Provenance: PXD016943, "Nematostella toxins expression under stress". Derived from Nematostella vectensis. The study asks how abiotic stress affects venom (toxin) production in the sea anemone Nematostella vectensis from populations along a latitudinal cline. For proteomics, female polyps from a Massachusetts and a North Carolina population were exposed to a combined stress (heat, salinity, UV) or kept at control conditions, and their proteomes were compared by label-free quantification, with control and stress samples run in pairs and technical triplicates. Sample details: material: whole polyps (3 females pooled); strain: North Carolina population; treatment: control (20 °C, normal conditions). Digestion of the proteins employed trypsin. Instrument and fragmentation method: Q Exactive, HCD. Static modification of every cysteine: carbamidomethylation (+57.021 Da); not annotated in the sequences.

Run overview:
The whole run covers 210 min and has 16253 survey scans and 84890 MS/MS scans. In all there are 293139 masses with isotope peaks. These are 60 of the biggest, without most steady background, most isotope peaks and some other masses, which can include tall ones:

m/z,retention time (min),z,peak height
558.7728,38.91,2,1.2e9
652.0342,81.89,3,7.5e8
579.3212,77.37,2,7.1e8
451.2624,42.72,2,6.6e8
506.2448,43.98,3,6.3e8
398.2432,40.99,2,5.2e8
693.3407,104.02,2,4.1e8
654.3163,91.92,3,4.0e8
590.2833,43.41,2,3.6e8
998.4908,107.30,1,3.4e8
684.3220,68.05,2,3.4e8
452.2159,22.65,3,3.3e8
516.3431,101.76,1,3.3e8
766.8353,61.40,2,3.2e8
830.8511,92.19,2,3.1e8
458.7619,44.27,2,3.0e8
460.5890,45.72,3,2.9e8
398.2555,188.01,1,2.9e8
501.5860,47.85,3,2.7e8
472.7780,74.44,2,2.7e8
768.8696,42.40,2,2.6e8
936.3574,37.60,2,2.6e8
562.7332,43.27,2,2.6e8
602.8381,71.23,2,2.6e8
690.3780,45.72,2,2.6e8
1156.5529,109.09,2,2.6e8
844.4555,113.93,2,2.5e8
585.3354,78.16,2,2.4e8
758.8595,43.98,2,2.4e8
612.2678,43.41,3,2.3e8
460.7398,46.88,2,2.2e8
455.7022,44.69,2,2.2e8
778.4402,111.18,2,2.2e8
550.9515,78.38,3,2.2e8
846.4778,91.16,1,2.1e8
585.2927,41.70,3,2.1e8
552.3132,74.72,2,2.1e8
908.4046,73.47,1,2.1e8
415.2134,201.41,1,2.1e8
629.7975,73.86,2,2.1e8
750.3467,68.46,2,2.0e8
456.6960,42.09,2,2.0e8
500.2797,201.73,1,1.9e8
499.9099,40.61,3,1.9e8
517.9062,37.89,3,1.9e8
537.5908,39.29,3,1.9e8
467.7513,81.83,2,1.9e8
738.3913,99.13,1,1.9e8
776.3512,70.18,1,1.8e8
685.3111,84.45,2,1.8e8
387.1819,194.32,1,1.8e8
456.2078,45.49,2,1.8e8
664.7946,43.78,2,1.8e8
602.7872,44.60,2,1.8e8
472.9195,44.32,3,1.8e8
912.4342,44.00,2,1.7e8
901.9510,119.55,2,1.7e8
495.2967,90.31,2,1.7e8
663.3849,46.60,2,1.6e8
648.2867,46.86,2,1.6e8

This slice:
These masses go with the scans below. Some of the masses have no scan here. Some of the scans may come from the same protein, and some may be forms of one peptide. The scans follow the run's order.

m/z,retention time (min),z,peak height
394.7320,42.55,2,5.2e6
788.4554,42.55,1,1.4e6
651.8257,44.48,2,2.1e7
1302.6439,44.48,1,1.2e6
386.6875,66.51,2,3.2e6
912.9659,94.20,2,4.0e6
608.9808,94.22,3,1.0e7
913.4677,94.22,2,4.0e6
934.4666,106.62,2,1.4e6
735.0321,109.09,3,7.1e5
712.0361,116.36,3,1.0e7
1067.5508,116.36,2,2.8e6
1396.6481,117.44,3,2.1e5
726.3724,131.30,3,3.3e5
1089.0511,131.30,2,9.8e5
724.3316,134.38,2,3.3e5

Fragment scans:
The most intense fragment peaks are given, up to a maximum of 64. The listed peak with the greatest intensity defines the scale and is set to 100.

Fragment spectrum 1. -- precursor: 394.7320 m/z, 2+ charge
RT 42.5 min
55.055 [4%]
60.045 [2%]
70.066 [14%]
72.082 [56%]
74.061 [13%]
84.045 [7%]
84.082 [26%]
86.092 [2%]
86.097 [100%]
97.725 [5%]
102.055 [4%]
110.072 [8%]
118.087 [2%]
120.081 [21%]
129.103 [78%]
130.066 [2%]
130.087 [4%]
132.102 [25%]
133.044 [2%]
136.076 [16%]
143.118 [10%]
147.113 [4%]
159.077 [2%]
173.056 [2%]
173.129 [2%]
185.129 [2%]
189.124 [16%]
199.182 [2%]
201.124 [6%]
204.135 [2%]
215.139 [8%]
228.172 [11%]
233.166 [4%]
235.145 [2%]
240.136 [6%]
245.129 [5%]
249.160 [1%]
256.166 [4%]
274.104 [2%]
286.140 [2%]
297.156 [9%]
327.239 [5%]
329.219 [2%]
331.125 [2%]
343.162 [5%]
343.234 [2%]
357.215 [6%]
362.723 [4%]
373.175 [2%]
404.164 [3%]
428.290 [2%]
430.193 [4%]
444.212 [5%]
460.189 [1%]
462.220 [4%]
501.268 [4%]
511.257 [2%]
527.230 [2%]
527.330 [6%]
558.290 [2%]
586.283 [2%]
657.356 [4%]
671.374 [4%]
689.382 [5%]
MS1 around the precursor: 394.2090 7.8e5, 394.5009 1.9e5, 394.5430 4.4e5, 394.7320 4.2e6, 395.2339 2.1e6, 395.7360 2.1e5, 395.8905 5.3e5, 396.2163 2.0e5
Annotated peaks:
- 86.097: imm(L/I)
- 72.082: imm(V)
- 84.082: imm(K-NH3)
- 132.102: y1
- 189.124: y2
- 74.061: imm(T)
- 228.172: b2
- 201.124: int VT
- 689.382: y7
- 444.212: y5-H2O
- 343.162: y4-H2O
- 327.239: b3
- 657.356: b7
- 671.374: y7-H2O
- 462.220: y5
- 173.129: int VT-CO
- 428.290: b4
- 373.175: int VTGD
- 331.125: int TGDG
- 329.219: int KVT
- 274.104: int TGD
- 173.056: int GD
- 286.140: y3-H2O
- 159.077: int TG
Leading candidate: VKVTGDGL 0.98
From: Calponin-homology (CH) domain-containing protein (NEMVEDRAFT_v1g239614, A7RNL3)

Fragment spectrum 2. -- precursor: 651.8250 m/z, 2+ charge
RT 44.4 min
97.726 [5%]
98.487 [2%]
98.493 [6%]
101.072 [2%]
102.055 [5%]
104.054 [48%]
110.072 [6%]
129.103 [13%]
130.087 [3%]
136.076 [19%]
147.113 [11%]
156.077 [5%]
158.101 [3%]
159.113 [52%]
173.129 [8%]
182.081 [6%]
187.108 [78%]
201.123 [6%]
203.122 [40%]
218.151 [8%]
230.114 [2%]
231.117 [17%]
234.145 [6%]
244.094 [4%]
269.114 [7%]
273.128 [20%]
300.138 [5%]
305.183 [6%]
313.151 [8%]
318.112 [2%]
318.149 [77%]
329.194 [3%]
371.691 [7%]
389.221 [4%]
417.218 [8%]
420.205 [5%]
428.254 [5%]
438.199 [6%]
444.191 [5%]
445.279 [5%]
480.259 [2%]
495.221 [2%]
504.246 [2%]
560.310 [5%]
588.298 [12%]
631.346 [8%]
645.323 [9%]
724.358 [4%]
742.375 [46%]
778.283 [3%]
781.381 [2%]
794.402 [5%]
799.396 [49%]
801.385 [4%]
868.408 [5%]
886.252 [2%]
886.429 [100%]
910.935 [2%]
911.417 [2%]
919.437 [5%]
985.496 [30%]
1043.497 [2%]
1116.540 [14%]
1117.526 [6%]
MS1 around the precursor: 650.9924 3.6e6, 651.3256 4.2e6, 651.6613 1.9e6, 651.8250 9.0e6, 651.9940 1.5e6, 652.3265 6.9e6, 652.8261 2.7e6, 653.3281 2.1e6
Annotated peaks:
- 886.429: y10
- 187.108: b2
- 318.149: b3
- 159.113: a2
- 799.396: y9
- 104.054: imm(M)
- 742.375: y8
- 203.122: int VM-CO
- 985.496: y11
- 231.117: int VM
- 1116.540: y12
- 129.103: y1-H2O
- 588.298: y6
- 147.113: y1
- 645.323: y7
- 417.218: b4
- 371.691: y8++
- 438.199: int PGPAD
- 234.145: y2
- 305.183: y3
- 300.138: b3-H2O
- 420.205: y4
- 389.221: a4
- 724.358: y8-H2O
- 130.087: y1-NH3
- 504.246: b5
- 781.381: y9-H2O
Leading candidate: SVMVSGPGPADASK 0.99
From: Calponin-homology (CH) domain-containing protein (NEMVEDRAFT_v1g239614, A7RNL3)

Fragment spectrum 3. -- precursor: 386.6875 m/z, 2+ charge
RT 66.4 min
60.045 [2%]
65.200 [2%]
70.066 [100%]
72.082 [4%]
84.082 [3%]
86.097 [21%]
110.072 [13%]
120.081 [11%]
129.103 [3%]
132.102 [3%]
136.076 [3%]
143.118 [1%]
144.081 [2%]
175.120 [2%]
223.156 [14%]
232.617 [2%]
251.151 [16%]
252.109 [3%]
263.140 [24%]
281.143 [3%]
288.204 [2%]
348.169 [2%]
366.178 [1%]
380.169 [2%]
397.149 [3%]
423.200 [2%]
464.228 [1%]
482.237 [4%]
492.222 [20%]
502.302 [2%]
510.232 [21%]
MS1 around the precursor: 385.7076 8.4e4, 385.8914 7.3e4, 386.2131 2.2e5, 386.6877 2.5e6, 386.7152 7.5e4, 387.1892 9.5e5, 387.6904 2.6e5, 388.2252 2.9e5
Annotated peaks:
- 70.066: imm(P)
- 263.140: y2
- 86.097: imm(L/I)
- 510.232: b5
- 492.222: b5-H2O
- 251.151: b2
- 223.156: a2
- 110.072: imm(H)
- 120.081: imm(F)
- 482.237: a5
- 423.200: b4
- 60.045: imm(S)
- 348.169: b3-H2O
- 366.178: b3
Leading candidate: HIDGSPF 0.85
From: Calponin-homology (CH) domain-containing protein (NEMVEDRAFT_v1g239614, A7RNL3)

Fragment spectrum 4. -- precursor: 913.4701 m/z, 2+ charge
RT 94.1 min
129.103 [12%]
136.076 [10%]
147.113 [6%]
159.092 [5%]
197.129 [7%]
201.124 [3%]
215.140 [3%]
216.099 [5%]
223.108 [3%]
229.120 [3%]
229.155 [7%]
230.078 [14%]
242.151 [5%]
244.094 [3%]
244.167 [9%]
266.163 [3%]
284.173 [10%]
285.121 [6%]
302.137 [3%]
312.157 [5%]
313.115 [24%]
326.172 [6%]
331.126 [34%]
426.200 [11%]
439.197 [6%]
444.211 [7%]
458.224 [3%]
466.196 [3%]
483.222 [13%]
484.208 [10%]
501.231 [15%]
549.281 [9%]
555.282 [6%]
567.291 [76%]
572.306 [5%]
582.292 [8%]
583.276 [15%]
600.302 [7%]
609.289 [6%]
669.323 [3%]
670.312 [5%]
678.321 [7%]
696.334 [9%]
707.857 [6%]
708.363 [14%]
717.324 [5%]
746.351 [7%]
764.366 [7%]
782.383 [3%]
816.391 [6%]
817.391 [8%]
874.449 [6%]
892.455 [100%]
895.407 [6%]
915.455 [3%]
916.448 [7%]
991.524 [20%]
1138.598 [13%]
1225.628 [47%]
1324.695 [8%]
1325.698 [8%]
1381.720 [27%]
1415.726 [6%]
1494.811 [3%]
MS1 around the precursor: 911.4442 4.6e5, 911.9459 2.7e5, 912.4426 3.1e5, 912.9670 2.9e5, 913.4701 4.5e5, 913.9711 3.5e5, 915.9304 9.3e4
Annotated peaks:
- 892.455: y8
- 567.291: y5
- 1225.628: y11
- 331.126: b3
- 1381.720: y13
- 313.115: b3-H2O
- 991.524: y9
- 501.231: b5
- 583.276: b6-NH3
- 230.078: b2
- 1138.598: y10
- 483.222: b5-H2O
- 129.103: y1-H2O
- 426.200: b4-H2O
- 484.208: b5-NH3
- 284.173: y2
- 549.281: y5-H2O
- 696.334: y6
- 582.292: b6-H2O
- 1325.698: y12 isotope
- 817.391: b8-H2O isotope
- 1324.695: y12
- 678.321: y6-H2O
- 197.129: int VP
- 444.211: b4
- 916.448: b9-NH3
- 600.302: b6
- 326.172: int PVE
- 609.289: int PVEPGE
- 874.449: y8-H2O
- 816.391: b8-H2O
- 147.113: y1
- 216.099: int NT
- 670.312: b7-NH3
- 572.306: a6
- 229.120: int VE
- 266.163: y2-H2O
- 201.124: int VE-CO
- 215.140: int TL
- 915.455: b9-H2O
- 1494.811: y14
- 669.323: b7-H2O
Leading candidate: DNTLGVSFVPVEPGEHK with an M+1 precursor 0.99
From: Calponin-homology (CH) domain-containing protein (NEMVEDRAFT_v1g239614, A7RNL3)

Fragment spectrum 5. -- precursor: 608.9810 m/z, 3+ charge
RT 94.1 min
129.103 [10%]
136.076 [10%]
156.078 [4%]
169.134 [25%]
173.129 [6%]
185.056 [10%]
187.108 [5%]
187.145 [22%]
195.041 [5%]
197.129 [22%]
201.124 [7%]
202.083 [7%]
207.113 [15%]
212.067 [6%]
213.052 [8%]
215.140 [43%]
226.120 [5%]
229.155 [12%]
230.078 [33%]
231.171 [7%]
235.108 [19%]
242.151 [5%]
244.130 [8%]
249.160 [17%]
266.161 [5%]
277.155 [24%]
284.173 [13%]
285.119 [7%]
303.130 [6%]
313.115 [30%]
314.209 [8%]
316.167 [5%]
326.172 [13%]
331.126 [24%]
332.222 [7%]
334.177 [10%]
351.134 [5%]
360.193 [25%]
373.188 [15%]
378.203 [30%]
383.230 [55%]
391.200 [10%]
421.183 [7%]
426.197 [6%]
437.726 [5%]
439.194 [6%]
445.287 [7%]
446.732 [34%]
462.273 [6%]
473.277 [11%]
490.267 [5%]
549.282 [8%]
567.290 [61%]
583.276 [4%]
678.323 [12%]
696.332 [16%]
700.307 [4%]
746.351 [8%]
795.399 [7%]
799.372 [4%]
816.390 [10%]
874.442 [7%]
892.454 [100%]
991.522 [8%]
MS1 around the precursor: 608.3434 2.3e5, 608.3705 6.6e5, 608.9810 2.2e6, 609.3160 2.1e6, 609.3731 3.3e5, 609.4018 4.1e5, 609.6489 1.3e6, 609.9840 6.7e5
Annotated peaks:
- 892.454: y8
- 567.290: y5
- 215.140: int TL
- 446.732: y8++
- 230.078: b2
- 313.115: b3-H2O
- 169.134: int VP-CO
- 331.126: b3
- 187.145: int TL-CO
- 197.129: int VP
- 235.108: int SF
- 696.332: y6
- 207.113: y3++
- 284.173: y2
- 326.172: int PVE
- 678.323: y6-H2O
- 816.390: b8-H2O
- 129.103: y1-H2O
- 391.200: int GVSF
- 334.177: int VSF
- 991.522: y9
- 213.052: b2-NH3
- 244.130: int GVS
- 549.282: y5-H2O
- 421.183: int PGEH
- 202.083: a2
- 874.442: y8-H2O
- 795.399: y7
- 426.197: b4-H2O
- 212.067: b2-H2O
- 303.130: a3
- 316.167: int VSF-H2O
- 226.120: int GVS-H2O
- 187.108: int VS
- 437.726: y8-H2O++
- 266.161: y2-H2O
- 583.276: b6-NH3
Leading candidate: DNTLGVSFVPVEPGEHK 0.99
From: Calponin-homology (CH) domain-containing protein (NEMVEDRAFT_v1g239614, A7RNL3)

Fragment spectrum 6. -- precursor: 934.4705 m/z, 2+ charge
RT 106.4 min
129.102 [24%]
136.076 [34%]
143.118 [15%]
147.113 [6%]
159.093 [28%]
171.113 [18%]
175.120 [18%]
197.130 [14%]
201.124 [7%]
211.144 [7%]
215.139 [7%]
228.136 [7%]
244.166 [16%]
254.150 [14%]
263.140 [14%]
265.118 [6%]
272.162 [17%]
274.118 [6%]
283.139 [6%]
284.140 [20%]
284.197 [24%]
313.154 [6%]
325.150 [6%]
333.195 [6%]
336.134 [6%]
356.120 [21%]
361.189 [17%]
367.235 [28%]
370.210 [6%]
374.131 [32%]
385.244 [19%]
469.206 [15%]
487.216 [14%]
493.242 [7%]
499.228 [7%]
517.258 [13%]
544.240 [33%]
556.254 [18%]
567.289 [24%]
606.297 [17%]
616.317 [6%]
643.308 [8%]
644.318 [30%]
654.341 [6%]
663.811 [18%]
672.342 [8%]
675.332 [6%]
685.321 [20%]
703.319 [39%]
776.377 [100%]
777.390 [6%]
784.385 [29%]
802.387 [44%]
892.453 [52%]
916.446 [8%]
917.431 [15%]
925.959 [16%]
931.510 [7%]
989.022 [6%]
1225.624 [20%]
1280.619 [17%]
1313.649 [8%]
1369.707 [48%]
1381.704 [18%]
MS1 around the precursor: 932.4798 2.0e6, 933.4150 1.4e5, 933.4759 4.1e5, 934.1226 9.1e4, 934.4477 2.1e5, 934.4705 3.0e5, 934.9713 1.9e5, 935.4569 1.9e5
Annotated peaks:
- 892.453: y8
- 544.240: b5
- 374.131: b3
- 129.102: y1-H2O
- 567.289: y5
- 356.120: b3-H2O
- 1225.624: y11
- 1381.704: y13
- 272.162: int TLG
- 925.959: parent-NH3++
- 469.206: b4-H2O
- 487.216: b4
- 254.150: int TLG-H2O
- 643.308: b6
- 147.113: y1
- 777.390: y7-H2O
- 654.341: y12-NH3++
Leading candidate: [Carbamyl]-DNTLGVSFVPVEPGEHK 0.35
From: Calponin-homology (CH) domain-containing protein (NEMVEDRAFT_v1g239614, A7RNL3), if the peptide is right

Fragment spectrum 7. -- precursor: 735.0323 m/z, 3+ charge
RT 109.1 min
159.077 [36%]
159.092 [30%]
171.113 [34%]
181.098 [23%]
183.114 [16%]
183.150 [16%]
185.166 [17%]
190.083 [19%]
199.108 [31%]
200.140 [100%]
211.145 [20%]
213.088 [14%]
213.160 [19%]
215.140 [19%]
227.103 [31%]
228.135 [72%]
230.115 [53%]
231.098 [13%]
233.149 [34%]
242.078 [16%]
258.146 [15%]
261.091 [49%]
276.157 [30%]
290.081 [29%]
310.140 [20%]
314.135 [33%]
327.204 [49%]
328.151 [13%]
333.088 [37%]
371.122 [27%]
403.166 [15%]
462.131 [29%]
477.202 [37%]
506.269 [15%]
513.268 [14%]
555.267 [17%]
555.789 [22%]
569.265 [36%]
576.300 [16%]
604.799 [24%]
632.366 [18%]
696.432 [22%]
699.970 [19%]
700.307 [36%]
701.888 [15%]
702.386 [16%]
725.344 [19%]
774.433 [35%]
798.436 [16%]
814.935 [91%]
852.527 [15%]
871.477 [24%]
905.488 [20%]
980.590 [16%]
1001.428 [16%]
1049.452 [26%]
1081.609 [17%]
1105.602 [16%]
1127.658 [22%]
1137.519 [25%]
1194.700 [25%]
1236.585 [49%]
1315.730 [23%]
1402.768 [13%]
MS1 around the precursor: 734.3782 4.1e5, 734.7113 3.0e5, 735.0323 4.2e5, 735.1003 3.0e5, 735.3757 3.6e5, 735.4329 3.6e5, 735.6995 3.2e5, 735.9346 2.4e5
Annotated peaks:
- 814.935: y15++
- 333.088: b3
- 774.433: y7
- 314.135: int PES
- 276.157: y2
- 462.131: b4
- 871.477: y16++
- 1315.730: y12
- 905.488: y8
- 576.300: y5
- 1105.602: y10
- 702.386: y13++ isotope
- 701.888: y13++
- 258.146: y2-H2O
- 403.166: int CEL
- 1402.768: y13
Leading candidate: DGCELPESPISIMVVGKDEK 0.99
From: Calponin-homology (CH) domain-containing protein (NEMVEDRAFT_v1g239614, A7RNL3)

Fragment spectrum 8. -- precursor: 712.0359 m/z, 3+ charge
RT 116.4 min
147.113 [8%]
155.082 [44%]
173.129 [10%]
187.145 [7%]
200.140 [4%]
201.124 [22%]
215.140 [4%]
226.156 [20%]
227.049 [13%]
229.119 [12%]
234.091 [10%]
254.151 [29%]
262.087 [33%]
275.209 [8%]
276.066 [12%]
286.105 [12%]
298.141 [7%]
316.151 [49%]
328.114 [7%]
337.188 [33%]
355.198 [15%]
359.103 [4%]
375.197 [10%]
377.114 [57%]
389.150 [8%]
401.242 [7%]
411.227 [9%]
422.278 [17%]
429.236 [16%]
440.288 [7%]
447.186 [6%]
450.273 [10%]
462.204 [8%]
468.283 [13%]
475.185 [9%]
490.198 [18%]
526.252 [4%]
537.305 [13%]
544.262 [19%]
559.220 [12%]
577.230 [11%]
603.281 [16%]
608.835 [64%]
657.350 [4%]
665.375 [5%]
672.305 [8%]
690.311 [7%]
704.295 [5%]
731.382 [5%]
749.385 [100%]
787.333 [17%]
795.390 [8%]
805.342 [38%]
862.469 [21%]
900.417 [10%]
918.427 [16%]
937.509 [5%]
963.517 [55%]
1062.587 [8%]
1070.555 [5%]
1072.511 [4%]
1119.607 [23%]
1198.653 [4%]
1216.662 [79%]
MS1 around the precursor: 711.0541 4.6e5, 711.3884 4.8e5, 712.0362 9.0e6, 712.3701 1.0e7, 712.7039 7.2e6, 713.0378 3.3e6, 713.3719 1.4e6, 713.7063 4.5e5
Annotated peaks:
- 749.385: y6
- 1216.662: y11
- 608.835: y11++
- 377.114: b3
- 963.517: y8
- 316.151: int DLS
- 155.082: int PG
- 805.342: b7
- 262.087: b2
- 254.151: int PGV
- 1119.607: y10
- 201.124: int LS
- 862.469: y7
- 490.198: b4
- 787.333: b7-H2O
- 422.278: y3
- 603.281: int PDDFK
- 918.427: b8
- 429.236: int DLSL
- 355.198: int PGVT
- 537.305: y4
- 468.283: int PGVTL
- 229.119: int DL
- 276.066: int CD
- 559.220: b5-H2O
- 577.230: b5
- 900.417: b8-H2O
- 375.197: y6++
- 234.091: a2
- 173.129: int LS-CO
- 475.185: int PDDF
- 275.209: y2
- 1062.587: y9
- 389.150: int CDL
- 672.305: b6-H2O
- 462.204: a4
- 147.113: y1
- 328.114: int PDD
- 690.311: b6
- 187.145: int TL-CO
- 298.141: int DLS-H2O
- 731.382: y6-H2O
- 665.375: y12++
- 359.103: b3-H2O
- 1198.653: y11-H2O
- 1072.511: b10
- 215.140: int TL
Leading candidate: TCDLSLDIPGVTLPDDFKK 0.99
From: Calponin-homology (CH) domain-containing protein (NEMVEDRAFT_v1g239614, A7RNL3)

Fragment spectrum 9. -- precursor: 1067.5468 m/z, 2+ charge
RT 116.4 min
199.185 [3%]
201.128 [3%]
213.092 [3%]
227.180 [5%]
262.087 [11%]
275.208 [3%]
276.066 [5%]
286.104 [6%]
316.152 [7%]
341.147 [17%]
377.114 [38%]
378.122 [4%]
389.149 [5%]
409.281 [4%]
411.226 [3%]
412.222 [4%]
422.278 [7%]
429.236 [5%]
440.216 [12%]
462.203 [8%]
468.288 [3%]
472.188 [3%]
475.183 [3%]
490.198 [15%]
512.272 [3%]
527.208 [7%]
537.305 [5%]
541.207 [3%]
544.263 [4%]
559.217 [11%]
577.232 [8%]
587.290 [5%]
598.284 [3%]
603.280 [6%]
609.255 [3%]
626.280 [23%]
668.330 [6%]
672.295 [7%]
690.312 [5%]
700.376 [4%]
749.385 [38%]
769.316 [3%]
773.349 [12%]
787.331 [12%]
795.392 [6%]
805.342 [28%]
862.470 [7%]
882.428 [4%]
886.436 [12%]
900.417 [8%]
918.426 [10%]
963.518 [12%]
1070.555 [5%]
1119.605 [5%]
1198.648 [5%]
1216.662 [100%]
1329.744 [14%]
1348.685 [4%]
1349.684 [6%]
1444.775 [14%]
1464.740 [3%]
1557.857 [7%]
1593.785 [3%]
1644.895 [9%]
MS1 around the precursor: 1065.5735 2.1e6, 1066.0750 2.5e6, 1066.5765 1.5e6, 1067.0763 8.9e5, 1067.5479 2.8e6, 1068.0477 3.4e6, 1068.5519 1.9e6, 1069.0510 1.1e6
Same neutral mass as scan 8, at another charge and at about the same time. The peaks in common include that scan's y2, y3, y4, y6, y7, y8, y10 and y11.
Annotated peaks:
- 1216.662: y11
- 377.114: b3
- 749.385: y6
- 805.342: b7
- 490.198: b4
- 1444.775: y13
- 1329.744: y12
- 963.518: y8
- 787.331: b7-H2O
- 559.217: b5-H2O
- 262.087: b2
- 918.426: b8
- 1644.895: y15
- 577.232: b5
- 900.417: b8-H2O
- 462.203: a4
- 1557.857: y14
- 862.470: y7
- 422.278: y3
- 316.152: int DLS
- 603.280: int PDDFK
- 1119.605: y10
- 276.066: int CD
- 690.312: b6
- 537.305: y4
- 429.236: int DLSL
- 389.149: int CDL
- 1198.648: y11-H2O
- 275.208: y2
- 1464.740: b14-H2O
- 472.188: b4-H2O
- 475.183: int PDDF
Leading candidate: TCDLSLDIPGVTLPDDFKK 0.99
From: Calponin-homology (CH) domain-containing protein (NEMVEDRAFT_v1g239614, A7RNL3)

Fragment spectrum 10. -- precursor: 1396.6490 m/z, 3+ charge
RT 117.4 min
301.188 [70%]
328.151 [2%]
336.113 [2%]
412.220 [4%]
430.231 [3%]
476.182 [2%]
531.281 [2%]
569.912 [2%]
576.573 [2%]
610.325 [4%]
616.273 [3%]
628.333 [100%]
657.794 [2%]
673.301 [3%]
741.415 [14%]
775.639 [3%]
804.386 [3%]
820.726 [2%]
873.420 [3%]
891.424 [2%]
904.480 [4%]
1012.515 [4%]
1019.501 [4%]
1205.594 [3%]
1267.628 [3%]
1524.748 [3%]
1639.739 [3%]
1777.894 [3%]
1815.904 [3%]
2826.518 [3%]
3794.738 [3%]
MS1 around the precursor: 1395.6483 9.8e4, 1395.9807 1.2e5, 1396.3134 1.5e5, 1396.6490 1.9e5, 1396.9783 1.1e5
Annotated peaks:
- 628.333: y6
- 301.188: y3
- 741.415: y7
- 1019.501: y9
- 412.220: y4-H2O
- 610.325: y6-H2O
- 904.480: y8
- 1815.904: b19
- 873.420: b10-H2O
- 430.231: y4
- 1205.594: y11
- 804.386: b9
- 616.273: b7-H2O
- 673.301: b8-H2O
- 531.281: y5
- 891.424: b10
- 328.151: int PTE
Leading candidate: DAGYGGLGLSIEGPSKAEINCVDNEDGTCSVDYLPTEPGK with an M+3 precursor 0.80
From: Calponin-homology (CH) domain-containing protein (NEMVEDRAFT_v1g239614, A7RNL3), if the peptide is right

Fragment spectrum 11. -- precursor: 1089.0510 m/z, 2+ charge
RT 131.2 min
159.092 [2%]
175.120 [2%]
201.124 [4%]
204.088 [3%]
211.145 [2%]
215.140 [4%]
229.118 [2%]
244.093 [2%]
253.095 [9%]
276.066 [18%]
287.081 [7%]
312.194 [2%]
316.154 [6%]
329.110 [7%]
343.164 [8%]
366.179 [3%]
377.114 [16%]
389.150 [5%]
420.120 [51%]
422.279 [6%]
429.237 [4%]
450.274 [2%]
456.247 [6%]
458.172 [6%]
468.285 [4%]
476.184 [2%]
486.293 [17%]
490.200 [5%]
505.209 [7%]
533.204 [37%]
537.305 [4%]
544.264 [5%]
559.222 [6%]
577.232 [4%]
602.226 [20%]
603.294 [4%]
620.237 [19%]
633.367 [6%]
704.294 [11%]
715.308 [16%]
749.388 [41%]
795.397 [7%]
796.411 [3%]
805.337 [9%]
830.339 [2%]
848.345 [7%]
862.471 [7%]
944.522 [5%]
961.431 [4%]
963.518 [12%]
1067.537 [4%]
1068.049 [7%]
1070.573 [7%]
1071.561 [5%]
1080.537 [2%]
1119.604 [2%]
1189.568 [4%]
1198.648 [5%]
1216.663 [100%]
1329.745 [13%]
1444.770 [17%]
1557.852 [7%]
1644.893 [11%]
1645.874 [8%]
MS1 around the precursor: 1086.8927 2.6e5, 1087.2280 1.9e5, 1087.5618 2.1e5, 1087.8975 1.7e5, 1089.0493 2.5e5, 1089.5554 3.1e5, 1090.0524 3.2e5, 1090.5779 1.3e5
Compared with scan 8, the neutral mass is about 43.00 Da heavier. The peaks in common include that scan's y3, y4, y6, y7, y8, y10 and y11. Moved by the same mass: scan 8's b3 to 420.120, b4 to 533.204, b5 to 620.237, b7 to 848.345, b8 to 961.431.
Annotated peaks:
- 1216.663: y11
- 420.120: b3
- 749.388: y6
- 533.204: b4
- 602.226: b5-H2O
- 620.237: b5
- 276.066: int CD
- 1444.770: y13
- 715.308: b6-H2O
- 1329.745: y12
- 963.518: y8
- 1644.893: y15
- 505.209: a4
- 287.081: b2-H2O
- 848.345: b7
- 1557.852: y14
- 862.471: y7
- 316.154: int DLS
- 422.279: y3
- 1198.648: y11-H2O
- 389.150: int CDL
- 537.305: y4
- 429.237: int DLSL
- 468.285: int PGVTL
- 961.431: b8
- 201.124: int LS
- 215.140: int TL
- 1119.604: y10
- 312.194: int TLP
- 1080.537: parent-NH3++
- 229.118: int DL
- 476.184: int CDLS
- 830.339: b7-H2O
- 211.145: int IP
Leading candidate: [Carbamyl]-TCDLSLDIPGVTLPDDFKK 0.90
From: Calponin-homology (CH) domain-containing protein (NEMVEDRAFT_v1g239614, A7RNL3)

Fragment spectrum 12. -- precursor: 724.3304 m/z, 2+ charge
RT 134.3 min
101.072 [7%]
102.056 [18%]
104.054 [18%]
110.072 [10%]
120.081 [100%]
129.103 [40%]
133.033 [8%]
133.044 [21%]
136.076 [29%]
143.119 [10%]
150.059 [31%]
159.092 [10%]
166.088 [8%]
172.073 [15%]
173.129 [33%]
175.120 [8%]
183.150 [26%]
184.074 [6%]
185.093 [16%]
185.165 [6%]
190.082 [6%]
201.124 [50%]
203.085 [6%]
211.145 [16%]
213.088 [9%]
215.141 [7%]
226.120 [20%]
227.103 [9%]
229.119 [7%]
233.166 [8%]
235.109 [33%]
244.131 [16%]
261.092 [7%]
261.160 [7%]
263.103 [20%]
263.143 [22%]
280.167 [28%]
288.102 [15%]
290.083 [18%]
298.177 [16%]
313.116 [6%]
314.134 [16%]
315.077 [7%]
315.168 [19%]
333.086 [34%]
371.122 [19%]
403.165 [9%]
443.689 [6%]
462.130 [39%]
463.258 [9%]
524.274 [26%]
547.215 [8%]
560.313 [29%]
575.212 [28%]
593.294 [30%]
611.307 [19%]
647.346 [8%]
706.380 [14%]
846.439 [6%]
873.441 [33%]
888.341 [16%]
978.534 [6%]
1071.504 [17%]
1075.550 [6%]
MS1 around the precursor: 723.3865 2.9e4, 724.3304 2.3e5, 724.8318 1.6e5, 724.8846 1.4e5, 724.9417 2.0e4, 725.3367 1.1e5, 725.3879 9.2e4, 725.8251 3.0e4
Relative to scan 7, this peptide measures about 755.43 Da lighter. Shared peaks include that scan's b3 and b4. Moved by the same mass: scan 7's y8 to 150.059 (y1 here), y12 to 560.313 (y5 here), y13 to 647.346 (y6 here).
Annotated peaks:
- 462.130: b4
- 333.086: b3
- 873.441: y8
- 150.059: y1
- 560.313: y5
- 280.167: int SPI-H2O
- 575.212: b5
- 524.274: int PESPI
- 263.143: y2
- 133.044: imm(C(cam))
- 611.307: int PESPIS
- 104.054: imm(M)
- 102.056: imm(E)
- 314.134: int PES
- 888.341: b8
- 298.177: int SPI
- 463.258: y4
- 403.165: int CEL
- 547.215: a5
- 647.346: y6
- 315.077: b3-H2O
Leading candidate: DGCELPESPISIM 0.99
From: Calponin-homology (CH) domain-containing protein (NEMVEDRAFT_v1g239614, A7RNL3)

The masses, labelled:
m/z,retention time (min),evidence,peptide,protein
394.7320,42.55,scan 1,VKVTGDGL,Calponin-homology (CH) domain-containing protein (A7RNL3)
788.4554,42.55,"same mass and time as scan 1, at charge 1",VKVTGDGL,Calponin-homology (CH) domain-containing protein (A7RNL3)
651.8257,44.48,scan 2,SVMVSGPGPADASK,Calponin-homology (CH) domain-containing protein (A7RNL3)
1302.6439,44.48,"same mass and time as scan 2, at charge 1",SVMVSGPGPADASK,Calponin-homology (CH) domain-containing protein (A7RNL3)
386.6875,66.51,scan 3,HIDGSPF,Calponin-homology (CH) domain-containing protein (A7RNL3)
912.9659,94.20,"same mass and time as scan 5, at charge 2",DNTLGVSFVPVEPGEHK,Calponin-homology (CH) domain-containing protein (A7RNL3)
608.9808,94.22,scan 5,DNTLGVSFVPVEPGEHK,Calponin-homology (CH) domain-containing protein (A7RNL3)
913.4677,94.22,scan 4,DNTLGVSFVPVEPGEHK with an M+1 precursor,Calponin-homology (CH) domain-containing protein (A7RNL3)
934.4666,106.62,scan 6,[Carbamyl]-DNTLGVSFVPVEPGEHK (only a guess),"Calponin-homology (CH) domain-containing protein (A7RNL3), if the peptide is right"
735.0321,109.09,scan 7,DGCELPESPISIMVVGKDEK,Calponin-homology (CH) domain-containing protein (A7RNL3)
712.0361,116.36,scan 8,TCDLSLDIPGVTLPDDFKK,Calponin-homology (CH) domain-containing protein (A7RNL3)
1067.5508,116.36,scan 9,TCDLSLDIPGVTLPDDFKK,Calponin-homology (CH) domain-containing protein (A7RNL3)
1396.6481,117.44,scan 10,DAGYGGLGLSIEGPSKAEINCVDNEDGTCSVDYLPTEPGK with an M+3 precursor (uncertain),"Calponin-homology (CH) domain-containing protein (A7RNL3), if the peptide is right"
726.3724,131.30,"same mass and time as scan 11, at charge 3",[Carbamyl]-TCDLSLDIPGVTLPDDFKK,Calponin-homology (CH) domain-containing protein (A7RNL3)
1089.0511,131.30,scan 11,[Carbamyl]-TCDLSLDIPGVTLPDDFKK,Calponin-homology (CH) domain-containing protein (A7RNL3)
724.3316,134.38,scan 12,DGCELPESPISIM,Calponin-homology (CH) domain-containing protein (A7RNL3)

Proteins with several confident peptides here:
- Scans 1, 2, 3, 4, 5, 7, 8, 9, 11 and 12: 7 peptides of Calponin-homology (CH) domain-containing protein (NEMVEDRAFT_v1g239614, A7RNL3). These scans cover residues 2493-2512, 2522-2540, 2564-2580, 2675-2681 and 2769-2790 of its 3367 residues. Scans 6 and 10 may belong here too.